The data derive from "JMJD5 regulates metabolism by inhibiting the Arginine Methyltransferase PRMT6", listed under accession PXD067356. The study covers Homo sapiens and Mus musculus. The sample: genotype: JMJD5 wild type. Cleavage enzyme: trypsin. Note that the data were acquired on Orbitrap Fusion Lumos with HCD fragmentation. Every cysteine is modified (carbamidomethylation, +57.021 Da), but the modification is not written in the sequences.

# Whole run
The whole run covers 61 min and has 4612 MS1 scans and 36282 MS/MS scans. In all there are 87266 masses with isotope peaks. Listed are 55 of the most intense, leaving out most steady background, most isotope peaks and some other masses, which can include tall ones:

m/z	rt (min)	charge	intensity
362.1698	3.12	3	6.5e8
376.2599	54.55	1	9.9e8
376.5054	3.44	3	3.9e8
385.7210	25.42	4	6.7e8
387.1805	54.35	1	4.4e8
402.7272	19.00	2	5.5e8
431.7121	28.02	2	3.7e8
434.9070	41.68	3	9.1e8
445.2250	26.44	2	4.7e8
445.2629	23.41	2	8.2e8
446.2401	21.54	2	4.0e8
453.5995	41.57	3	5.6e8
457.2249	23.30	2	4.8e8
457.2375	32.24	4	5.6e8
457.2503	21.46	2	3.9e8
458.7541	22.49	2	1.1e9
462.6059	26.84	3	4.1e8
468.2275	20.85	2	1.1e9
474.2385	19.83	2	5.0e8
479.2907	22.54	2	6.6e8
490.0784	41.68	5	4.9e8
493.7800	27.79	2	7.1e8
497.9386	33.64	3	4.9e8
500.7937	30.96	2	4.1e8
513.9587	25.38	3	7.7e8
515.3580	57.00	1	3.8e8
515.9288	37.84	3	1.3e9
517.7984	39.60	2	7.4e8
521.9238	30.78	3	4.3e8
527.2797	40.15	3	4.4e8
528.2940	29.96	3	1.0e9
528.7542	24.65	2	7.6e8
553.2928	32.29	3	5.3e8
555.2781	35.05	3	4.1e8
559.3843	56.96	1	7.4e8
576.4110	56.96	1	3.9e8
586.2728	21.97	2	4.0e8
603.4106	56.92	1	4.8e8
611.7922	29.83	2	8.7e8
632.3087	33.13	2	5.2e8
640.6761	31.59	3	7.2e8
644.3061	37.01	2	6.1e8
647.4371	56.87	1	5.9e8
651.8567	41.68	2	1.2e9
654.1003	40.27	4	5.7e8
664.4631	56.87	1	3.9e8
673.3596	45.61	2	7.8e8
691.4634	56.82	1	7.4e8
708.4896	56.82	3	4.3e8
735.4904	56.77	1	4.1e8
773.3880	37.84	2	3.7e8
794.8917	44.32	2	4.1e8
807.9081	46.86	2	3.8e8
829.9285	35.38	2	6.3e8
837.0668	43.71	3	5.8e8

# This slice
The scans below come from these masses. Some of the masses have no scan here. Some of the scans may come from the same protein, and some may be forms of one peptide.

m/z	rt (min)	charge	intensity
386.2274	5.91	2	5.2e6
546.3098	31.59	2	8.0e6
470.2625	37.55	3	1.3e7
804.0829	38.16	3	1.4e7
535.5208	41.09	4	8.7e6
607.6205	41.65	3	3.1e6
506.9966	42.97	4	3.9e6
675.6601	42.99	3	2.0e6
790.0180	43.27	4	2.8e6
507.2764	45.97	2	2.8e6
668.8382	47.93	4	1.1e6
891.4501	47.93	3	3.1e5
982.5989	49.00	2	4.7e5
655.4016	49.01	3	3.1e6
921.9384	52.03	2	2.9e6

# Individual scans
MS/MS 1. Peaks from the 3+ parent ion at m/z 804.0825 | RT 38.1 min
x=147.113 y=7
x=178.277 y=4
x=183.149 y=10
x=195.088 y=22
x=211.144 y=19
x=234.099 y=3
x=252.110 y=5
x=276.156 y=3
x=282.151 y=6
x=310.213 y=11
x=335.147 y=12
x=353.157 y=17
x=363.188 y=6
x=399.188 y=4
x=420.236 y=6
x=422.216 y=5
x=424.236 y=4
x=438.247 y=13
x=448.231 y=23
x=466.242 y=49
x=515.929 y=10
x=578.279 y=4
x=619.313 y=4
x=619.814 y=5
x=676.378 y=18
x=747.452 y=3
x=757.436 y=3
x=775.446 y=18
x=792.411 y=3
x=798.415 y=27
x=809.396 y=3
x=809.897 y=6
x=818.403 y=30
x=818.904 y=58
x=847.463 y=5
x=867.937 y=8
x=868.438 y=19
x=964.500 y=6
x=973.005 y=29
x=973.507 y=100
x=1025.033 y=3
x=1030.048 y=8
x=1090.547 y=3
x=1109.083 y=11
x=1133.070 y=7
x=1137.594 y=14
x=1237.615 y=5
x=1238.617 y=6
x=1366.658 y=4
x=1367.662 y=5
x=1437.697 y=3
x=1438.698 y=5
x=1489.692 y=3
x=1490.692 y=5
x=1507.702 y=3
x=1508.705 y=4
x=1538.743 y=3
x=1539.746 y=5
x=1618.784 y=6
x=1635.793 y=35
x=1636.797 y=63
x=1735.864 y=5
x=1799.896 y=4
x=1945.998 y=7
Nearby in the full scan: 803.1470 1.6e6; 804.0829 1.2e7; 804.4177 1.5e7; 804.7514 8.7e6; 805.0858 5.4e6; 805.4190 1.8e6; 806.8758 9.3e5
Ion assignments: y1 147.113 | int. IP-CO 183.149 | b2 195.088 | int. IP 211.144 | b3-H2O 234.099 | b3 252.110 | y2 276.156 | b6++ 282.151 | int. PIV 310.213 | b4-H2O 335.147 | b4 353.157 | y3 363.188 | int. PTAE 399.188 | y8++ 424.236 | a5 438.247 | b5-H2O 448.231 | b5 466.242 | y6 578.279 | y11++ 619.313 | y11++ iso1 619.814 | b7 676.378 | a8 747.452 | b8-H2O 757.436 | b8 775.446 | p-NH3+++ 798.415 | y15-H2O++ 809.396 | y15-NH3++ 809.897 | y15++ 818.403 | y15++ iso1 818.904 | y8 847.463 | y16++ 867.937 | y18-NH3++ 964.500 | y18++ 973.005 | y10 1090.547 | y11 1237.615 | y11 iso1 1238.617 | y12 1366.658 | y12 iso1 1367.662 | y13 1437.697 | y13 iso1 1438.698 | y14 1538.743 | y14 iso1 1539.746 | y15-NH3 1618.784 | y15 1635.793 | y15 iso1 1636.797
Proposed peptides:
* HGGTIPIVPTAEFQDRISGASEK - confident

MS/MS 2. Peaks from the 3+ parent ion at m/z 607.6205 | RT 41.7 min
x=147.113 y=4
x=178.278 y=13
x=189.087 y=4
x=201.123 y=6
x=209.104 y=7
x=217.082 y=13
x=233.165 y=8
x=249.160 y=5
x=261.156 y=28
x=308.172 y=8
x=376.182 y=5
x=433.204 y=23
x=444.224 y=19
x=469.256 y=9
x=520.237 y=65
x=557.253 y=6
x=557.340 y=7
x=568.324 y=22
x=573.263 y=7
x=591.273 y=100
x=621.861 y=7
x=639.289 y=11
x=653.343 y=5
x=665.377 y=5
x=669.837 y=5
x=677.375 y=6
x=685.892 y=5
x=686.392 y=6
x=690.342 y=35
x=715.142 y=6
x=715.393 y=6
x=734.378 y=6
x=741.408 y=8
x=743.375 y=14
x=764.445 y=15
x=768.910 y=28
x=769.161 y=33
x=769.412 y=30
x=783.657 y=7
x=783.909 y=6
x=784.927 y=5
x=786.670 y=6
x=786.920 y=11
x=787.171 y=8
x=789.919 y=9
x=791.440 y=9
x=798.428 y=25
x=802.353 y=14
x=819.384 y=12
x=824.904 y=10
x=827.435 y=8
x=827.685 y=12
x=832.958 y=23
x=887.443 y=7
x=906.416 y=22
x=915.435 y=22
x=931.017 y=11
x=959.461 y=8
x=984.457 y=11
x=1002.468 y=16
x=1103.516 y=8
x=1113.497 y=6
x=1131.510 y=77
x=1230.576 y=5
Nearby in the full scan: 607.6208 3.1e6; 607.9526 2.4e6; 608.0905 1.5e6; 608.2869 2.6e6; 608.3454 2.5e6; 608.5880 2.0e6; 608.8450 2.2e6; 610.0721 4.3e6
Ion assignments: y1 147.113 | int. SE-CO 189.087 | int. LS 201.123 | int. SE 217.082 | y2 261.156 | y3 376.182 | y4 433.204 | y5 520.237 | b9-H2O++ 557.253 | y6-H2O 573.263 | y6 591.273 | b5 639.289 | y12++ 669.837 | y7 690.342 | y13++ 743.375 | b6 802.353 | y8 819.384 | y14++ 824.904 | a7 887.443 | y9 906.416 | b7 915.435 | b8-H2O 984.457 | b8 1002.468 | a9 1103.516 | b9-H2O 1113.497 | b9 1131.510 | b10 1230.576
Proposed peptides:
* GDYFRYLSEVASGDNK - confident

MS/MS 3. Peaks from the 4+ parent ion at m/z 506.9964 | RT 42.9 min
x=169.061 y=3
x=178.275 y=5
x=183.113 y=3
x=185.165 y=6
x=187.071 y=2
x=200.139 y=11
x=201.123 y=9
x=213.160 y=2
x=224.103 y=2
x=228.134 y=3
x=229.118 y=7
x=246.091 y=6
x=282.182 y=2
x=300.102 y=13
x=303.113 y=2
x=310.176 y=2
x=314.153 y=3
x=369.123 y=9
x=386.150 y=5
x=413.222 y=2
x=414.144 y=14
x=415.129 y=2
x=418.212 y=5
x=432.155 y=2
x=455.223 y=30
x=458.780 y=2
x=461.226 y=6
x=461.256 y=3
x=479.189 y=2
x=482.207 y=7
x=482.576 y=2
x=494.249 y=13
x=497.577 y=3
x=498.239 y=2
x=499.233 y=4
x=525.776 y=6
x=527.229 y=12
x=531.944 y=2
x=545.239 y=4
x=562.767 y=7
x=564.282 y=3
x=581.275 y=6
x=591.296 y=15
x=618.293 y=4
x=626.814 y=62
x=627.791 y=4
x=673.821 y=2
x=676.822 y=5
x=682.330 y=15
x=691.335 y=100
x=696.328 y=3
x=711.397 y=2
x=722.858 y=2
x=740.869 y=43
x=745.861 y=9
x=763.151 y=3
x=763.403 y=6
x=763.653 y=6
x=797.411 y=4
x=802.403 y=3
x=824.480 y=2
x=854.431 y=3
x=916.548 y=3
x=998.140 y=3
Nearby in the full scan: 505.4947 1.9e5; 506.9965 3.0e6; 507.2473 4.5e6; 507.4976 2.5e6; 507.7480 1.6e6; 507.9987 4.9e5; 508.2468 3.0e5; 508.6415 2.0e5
Ion assignments: b2-H2O 169.061 | int. IV-CO 185.165 | b2 187.071 | int. NI-CO 200.139 | int. VE-CO 201.123 | int. IV 213.160 | int. NI 228.134 | int. VE 229.118 | int. MN 246.091 | b3-H2O 300.102 | int. GMN 303.113 | b4-H2O 414.144 | b4-NH3 415.129 | y11+++ 418.212 | b4 432.155 | y12+++ 461.226 | y8++ 461.256 | y13+++ 494.249 | y9++ 525.776 | b5-H2O 527.229 | y14+++ 531.944 | b5 545.239 | y10++ 591.296 | y11++ 626.814 | y12-H2O++ 682.330 | y12++ 691.335 | y13++ 740.869 | y14++ 797.411 | y15++ 854.431
Proposed peptides:
* EGMNIVEAMERFGSRNGK - confident

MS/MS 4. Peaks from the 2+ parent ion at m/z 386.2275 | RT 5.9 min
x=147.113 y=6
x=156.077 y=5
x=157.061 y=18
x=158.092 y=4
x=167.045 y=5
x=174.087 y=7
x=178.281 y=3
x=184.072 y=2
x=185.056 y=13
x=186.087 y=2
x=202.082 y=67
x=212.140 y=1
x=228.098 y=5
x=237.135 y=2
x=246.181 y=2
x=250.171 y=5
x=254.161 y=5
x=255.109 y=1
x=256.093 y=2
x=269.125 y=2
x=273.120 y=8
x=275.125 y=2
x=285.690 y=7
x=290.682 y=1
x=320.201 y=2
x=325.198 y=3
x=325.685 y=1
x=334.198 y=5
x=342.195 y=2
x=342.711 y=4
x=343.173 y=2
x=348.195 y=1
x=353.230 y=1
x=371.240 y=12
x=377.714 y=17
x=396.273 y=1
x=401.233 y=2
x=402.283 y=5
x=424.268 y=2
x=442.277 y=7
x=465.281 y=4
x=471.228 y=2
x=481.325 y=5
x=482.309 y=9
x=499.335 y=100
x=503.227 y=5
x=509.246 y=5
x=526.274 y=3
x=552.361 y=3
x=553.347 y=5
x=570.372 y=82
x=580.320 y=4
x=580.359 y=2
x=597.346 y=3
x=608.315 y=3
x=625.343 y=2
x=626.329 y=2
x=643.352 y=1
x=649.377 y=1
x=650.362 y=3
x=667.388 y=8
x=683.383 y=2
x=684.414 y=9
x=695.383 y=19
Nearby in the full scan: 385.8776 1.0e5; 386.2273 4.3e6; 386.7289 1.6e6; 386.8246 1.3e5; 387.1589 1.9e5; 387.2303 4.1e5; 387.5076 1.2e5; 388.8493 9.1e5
Ion assignments: y1 147.113 | int. NA-CO 158.092 | a2 174.087 | b2-H2O 184.072 | b2-NH3 185.056 | int. NA 186.087 | b2 202.082 | y2 246.181 | y4++ 250.171 | int. PR 254.161 | b3-H2O 255.109 | b3-NH3 256.093 | b3 273.120 | y5++ 285.690 | int. APR 325.198 | y6-NH3++ 334.198 | y6++ 342.711 | int. PRV 353.230 | p-NH3++ 377.714 | y3 402.283 | int. APRV 424.268 | y4-H2O 481.325 | y4-NH3 482.309 | y4 499.335 | b5-NH3 509.246 | b5 526.274 | y5-NH3 553.347 | y5 570.372 | a6 597.346 | b6-NH3 608.315 | b6 625.343 | y6-NH3 667.388 | y6 684.414
Proposed peptides:
* SNAPRVK - confident

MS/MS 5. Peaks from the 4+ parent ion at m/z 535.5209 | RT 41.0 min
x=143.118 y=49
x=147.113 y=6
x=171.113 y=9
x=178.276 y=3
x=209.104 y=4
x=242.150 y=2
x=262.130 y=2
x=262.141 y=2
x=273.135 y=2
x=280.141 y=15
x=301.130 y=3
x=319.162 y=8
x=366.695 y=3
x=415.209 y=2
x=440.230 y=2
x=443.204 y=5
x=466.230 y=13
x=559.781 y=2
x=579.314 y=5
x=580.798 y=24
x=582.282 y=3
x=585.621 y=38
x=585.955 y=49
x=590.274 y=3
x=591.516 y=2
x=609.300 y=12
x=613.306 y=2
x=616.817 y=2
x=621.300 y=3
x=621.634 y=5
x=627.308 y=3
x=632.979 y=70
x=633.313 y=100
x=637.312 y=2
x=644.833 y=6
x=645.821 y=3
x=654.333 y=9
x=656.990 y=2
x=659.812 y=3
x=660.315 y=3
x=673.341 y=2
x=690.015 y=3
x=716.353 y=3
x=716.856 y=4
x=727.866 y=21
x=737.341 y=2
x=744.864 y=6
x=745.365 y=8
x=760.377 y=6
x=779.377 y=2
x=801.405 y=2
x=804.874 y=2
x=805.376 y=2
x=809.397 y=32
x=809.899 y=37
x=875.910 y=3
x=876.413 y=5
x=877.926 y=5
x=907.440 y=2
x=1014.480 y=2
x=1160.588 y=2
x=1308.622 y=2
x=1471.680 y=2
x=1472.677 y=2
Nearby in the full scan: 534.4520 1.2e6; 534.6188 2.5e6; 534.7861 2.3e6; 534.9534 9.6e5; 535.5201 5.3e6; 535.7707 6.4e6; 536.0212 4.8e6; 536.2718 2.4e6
Ion assignments: none made
Proposed peptides: unidentified

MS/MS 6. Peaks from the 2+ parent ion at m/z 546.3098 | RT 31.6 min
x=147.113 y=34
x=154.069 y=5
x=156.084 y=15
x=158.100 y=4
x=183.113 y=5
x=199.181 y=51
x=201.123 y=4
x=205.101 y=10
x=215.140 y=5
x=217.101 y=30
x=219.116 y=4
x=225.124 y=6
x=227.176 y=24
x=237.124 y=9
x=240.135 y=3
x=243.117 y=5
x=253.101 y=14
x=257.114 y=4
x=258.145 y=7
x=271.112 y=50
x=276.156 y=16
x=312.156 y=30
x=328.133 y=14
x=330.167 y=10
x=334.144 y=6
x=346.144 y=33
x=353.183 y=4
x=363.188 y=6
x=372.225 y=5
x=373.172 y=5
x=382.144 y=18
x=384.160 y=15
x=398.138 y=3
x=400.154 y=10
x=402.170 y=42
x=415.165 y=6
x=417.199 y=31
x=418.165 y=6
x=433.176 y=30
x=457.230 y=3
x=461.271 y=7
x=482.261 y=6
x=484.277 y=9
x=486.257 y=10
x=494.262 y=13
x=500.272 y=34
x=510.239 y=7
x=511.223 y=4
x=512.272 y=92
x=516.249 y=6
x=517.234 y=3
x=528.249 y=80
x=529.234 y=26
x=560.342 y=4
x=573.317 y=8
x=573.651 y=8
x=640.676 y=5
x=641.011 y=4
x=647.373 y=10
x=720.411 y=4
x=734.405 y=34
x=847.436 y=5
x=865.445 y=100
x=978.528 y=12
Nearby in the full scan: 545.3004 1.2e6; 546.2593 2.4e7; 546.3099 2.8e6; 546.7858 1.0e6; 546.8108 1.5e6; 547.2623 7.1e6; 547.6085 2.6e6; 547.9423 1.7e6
Ion assignments: y1 147.113 | a2 199.181 | b2 227.176 | y4 461.271 | y5 560.342 | y6 647.373 | y7 734.405 | y8-H2O 847.436 | y8 865.445 | y9 978.528
Proposed peptides:
* IIMSSVSNLK - confident

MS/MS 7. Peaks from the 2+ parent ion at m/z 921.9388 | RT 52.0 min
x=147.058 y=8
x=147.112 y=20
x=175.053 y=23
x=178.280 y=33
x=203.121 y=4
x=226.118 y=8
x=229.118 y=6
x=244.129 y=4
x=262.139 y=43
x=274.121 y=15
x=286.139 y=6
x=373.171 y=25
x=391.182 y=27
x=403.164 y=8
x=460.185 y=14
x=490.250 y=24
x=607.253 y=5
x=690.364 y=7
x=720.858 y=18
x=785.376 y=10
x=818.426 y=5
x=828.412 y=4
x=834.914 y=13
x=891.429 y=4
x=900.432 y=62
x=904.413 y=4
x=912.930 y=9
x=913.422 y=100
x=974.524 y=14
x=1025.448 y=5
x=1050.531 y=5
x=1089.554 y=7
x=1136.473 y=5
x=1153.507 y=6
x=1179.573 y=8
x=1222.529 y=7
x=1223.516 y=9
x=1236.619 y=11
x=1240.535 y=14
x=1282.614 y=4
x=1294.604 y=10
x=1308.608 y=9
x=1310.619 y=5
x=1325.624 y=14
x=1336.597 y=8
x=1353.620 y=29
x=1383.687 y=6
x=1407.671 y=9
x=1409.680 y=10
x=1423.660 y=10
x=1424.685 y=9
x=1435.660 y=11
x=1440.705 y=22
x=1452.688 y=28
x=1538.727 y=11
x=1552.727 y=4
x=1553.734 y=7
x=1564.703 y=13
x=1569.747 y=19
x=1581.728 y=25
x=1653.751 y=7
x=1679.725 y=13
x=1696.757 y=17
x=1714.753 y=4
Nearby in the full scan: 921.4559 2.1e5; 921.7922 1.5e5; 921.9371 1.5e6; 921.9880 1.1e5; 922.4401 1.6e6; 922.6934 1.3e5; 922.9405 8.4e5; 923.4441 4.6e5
Ion assignments: a1 147.058 | y1 147.112 | b1 175.053 | int. VE 229.118 | y2-H2O 244.129 | y2 262.139 | b2 274.121 | int. VEG 286.139 | y3-H2O 373.171 | y3 391.182 | b3 403.164 | b4 460.185 | y4 490.250 | b5 607.253 | y6 690.364 | y13++ 720.858 | y14++ 785.376 | y8 818.426 | y15++ 834.914 | p-H2O++ 912.930 | p-NH3++ 913.422 | y9 974.524 | b8 1025.448 | y10 1089.554 | b10-NH3 1136.473 | b10 1153.507 | b11-H2O 1222.529 | b11-NH3 1223.516 | y11 1236.619 | b11 1240.535 | a12 1325.624 | b12-NH3 1336.597 | b12 1353.620 | y12 1383.687 | b13-NH3 1435.660 | y13 1440.705 | b13 1452.688 | y14-NH3 1552.727 | a14 1553.734 | b14-NH3 1564.703 | y14 1569.747 | b14 1581.728 | b15-NH3 1679.725 | b15 1696.757
Proposed peptides:
* (+43.01)-MVEGFFDRGASIVEDK - probable

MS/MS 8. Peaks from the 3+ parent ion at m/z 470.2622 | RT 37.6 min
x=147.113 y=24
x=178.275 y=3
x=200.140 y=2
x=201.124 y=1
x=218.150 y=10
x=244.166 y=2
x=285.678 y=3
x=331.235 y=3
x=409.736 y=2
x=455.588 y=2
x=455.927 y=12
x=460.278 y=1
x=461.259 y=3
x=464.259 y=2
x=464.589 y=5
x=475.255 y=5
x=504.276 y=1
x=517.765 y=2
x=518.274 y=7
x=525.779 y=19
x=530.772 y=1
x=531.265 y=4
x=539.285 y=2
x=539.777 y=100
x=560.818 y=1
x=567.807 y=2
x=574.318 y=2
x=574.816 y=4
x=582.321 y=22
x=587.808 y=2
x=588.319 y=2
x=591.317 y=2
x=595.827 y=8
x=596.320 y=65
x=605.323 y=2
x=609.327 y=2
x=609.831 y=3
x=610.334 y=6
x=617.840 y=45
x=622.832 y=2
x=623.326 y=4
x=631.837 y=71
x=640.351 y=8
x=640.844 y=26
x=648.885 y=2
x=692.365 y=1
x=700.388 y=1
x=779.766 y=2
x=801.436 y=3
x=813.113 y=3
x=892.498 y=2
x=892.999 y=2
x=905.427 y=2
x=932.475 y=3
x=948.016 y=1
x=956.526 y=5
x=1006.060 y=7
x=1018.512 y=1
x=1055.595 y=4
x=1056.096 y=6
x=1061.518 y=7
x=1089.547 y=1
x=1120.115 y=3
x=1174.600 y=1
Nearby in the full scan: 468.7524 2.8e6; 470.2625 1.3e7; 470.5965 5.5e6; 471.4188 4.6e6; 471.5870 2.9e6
Ion assignments: y1 147.113 | y2-H2O 200.140 | y2-NH3 201.124 | y2 218.150 | b4++ 285.678 | y3 331.235 | b6++ 409.736 | y4 460.278 | p-H2O+++ 464.259 | p-NH3+++ 464.589 | b7++ 475.255 | b8-H2O++ 530.772 | b8-NH3++ 531.265 | b8++ 539.777 | y9-NH3++ 567.807 | b9-NH3++ 587.808 | y5 591.317 | b9++ 596.320 | y10-H2O++ 617.840 | b10-H2O++ 622.832 | b10-NH3++ 623.326 | b10++ 631.837 | y6 692.365 | b5-NH3 700.388 | b6-NH3 801.436 | b7-NH3 932.475 | b8-NH3 1061.518 | b9-NH3 1174.600
Proposed peptides:
* (+43.01)-ITRRFTMELAK - possible

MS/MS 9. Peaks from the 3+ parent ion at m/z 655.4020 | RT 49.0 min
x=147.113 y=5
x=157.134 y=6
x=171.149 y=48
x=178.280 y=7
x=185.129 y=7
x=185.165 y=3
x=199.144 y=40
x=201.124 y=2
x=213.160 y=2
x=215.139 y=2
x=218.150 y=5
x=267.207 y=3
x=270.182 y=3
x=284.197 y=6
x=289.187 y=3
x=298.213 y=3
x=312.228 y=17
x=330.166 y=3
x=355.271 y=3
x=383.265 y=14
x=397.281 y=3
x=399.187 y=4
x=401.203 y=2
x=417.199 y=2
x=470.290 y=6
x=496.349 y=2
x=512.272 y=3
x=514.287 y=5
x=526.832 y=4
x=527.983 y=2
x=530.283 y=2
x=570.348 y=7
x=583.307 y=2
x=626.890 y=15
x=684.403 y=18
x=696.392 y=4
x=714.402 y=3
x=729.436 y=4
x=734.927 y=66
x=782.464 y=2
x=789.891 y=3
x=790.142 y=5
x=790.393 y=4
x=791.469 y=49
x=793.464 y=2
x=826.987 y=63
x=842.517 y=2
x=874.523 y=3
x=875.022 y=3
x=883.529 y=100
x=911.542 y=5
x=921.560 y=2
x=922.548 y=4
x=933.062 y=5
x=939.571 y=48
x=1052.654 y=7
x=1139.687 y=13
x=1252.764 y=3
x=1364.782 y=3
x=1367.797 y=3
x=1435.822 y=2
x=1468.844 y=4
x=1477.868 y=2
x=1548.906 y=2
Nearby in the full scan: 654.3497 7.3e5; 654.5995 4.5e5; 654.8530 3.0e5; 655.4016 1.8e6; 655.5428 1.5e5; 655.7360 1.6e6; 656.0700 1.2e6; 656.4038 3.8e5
Ion assignments: y1 147.113 | int. LA-CO 157.134 | a2 171.149 | int. LA 185.129 | int. VL-CO 185.165 | b2 199.144 | y2-NH3 201.124 | int. VL 213.160 | int. IT 215.139 | y2 218.150 | int. VLA 284.197 | y3 289.187 | int. LAI 298.213 | b3 312.228 | int. ITD 330.166 | a4 355.271 | b4 383.265 | int. VLAI 397.281 | int. AITD 401.203 | int. TDLS 417.199 | y9++ 470.290 | b5 496.349 | y10++ 526.832 | y11++ 570.348 | y12++ 626.890 | y13++ 684.403 | y7 729.436 | y14++ 734.927 | y15-H2O++ 782.464 | y15++ 791.469 | y16++ 826.987 | y8 842.517 | y17-H2O++ 874.523 | y17-NH3++ 875.022 | y17++ 883.529 | y9-NH3 922.548 | y18++ 933.062 | y9 939.571 | y10 1052.654 | y11 1139.687 | y12 1252.764 | y13 1367.797 | y14 1468.844
Proposed peptides:
* VVLAITDLSLPLGRQVAAK - confident

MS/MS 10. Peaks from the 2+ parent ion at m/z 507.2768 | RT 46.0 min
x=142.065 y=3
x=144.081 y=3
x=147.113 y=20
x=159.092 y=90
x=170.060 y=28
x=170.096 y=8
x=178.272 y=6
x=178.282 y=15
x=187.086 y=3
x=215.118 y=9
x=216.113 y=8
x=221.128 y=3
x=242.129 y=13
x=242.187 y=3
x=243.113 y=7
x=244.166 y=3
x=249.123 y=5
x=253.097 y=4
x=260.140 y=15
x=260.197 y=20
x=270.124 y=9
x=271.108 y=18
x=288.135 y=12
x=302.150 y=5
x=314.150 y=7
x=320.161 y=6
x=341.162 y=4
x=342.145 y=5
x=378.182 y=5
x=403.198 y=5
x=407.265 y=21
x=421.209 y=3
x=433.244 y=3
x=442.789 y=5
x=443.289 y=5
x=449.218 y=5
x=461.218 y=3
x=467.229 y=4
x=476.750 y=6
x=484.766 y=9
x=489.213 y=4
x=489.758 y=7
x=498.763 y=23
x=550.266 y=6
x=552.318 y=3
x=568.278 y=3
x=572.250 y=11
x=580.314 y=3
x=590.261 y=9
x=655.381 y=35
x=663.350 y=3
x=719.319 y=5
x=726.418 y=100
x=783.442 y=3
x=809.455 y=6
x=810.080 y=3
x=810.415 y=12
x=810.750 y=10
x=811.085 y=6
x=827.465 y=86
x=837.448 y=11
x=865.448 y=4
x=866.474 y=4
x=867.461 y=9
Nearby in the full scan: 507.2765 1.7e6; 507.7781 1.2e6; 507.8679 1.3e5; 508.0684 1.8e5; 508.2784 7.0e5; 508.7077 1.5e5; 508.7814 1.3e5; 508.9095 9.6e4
Ion assignments: y1 147.113 | Imm-W 159.092 | int. FT-CO 221.128 | y2-H2O 242.187 | int. FT 249.123 | a2 260.140 | y2 260.197 | b2-H2O 270.124 | b2 288.135 | int. TAF-H2O 302.150 | int. TAF 320.161 | b3-H2O 341.162 | y3 407.265 | int. TAFT 421.209 | int. AFTF 467.229 | p-NH3++ 498.763 | y5 655.381 | y6 726.418 | y7-H2O 809.455 | y7 827.465
Proposed peptides:
* WTAFTFLK - confident

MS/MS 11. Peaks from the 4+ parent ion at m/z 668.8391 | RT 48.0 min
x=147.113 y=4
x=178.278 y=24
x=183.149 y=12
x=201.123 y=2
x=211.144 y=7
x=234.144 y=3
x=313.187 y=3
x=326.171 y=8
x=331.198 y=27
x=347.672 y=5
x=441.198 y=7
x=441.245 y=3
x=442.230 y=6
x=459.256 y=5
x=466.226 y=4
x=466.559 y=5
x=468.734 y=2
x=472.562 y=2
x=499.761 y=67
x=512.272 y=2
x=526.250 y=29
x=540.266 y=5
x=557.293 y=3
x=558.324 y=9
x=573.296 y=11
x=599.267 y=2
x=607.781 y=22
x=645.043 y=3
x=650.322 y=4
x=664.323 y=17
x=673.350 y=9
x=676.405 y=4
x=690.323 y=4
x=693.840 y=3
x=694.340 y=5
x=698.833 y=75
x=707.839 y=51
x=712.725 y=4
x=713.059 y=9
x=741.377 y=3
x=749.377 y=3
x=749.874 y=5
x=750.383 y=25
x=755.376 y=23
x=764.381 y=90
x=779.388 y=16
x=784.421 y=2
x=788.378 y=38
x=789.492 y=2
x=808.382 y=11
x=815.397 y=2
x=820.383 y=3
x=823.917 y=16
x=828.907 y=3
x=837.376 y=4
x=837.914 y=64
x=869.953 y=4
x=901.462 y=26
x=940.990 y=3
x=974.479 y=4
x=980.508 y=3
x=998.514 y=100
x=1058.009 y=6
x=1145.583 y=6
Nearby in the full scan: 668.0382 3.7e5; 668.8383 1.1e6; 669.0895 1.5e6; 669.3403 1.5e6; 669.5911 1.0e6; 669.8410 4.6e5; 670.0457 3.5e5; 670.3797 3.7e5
Ion assignments: y1 147.113 | int. PL-CO 183.149 | int. IS 201.123 | int. PL 211.144 | y2 234.144 | y3-H2O 313.187 | int. PLD 326.171 | y3 331.198 | b5++ 347.672 | int. PLDD 441.198 | y4-H2O 441.245 | y4-NH3 442.230 | y4 459.256 | b7++ 468.734 | y9++ 499.761 | b8++ 526.250 | int. PLDDV 540.266 | y5 558.324 | y10++ 573.296 | b9-NH3++ 599.267 | b9++ 607.781 | b10++ 664.323 | y6 673.350 | b5 694.340 | b11-H2O++ 698.833 | b11++ 707.839 | b12-H2O++ 755.376 | b12++ 764.381 | y7 788.378 | b13-H2O++ 828.907 | b13++ 837.914 | y8 901.462 | y9-H2O 980.508 | y9 998.514 | b17++ 1058.009 | y10 1145.583
Proposed peptides:
* RHREDIEDYISLFPLDDVQPSK - confident

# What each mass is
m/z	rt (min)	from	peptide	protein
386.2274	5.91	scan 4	SNAPRVK	GLUD1 (or a close relative)
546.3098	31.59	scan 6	IIMSSVSNLK	CEP57L1
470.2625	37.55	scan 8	(+43.01)-ITRRFTMELAK (uncertain)	GLUD1 (or a close relative), if the peptide is right
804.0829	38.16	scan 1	HGGTIPIVPTAEFQDRISGASEK	GLUD1
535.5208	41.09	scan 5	unknown	-
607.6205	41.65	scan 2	GDYFRYLSEVASGDNK	YWHAB
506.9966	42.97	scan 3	EGMNIVEAMERFGSRNGK	PPIA
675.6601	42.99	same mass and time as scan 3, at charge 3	EGMNIVEAMERFGSRNGK	PPIA
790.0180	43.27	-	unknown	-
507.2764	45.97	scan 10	WTAFTFLK	MED24
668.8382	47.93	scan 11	RHREDIEDYISLFPLDDVQPSK	MED24
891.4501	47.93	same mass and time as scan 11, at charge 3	RHREDIEDYISLFPLDDVQPSK	MED24
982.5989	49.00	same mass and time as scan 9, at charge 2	VVLAITDLSLPLGRQVAAK	MED24
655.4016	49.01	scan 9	VVLAITDLSLPLGRQVAAK	MED24
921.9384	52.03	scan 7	(+43.01)-MVEGFFDRGASIVEDK	GLUD1 (or a close relative)

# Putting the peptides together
- Scans 1, 4 and 7: 3 peptides of Glutamate dehydrogenase 1, mitochondrial (GLUD1, P00367). These scans cover residues 69-84, 391-397 and 481-503 of its 558 residues. 2 of the peptides could also come from a close relative. Scan 8 may belong here too.
- Scans 9, 10 and 11: 3 peptides of Mediator of RNA polymerase II transcription subunit 24 (MED24, O75448). These scans cover residues 305-312, 835-856 and 966-984 of its 989 residues.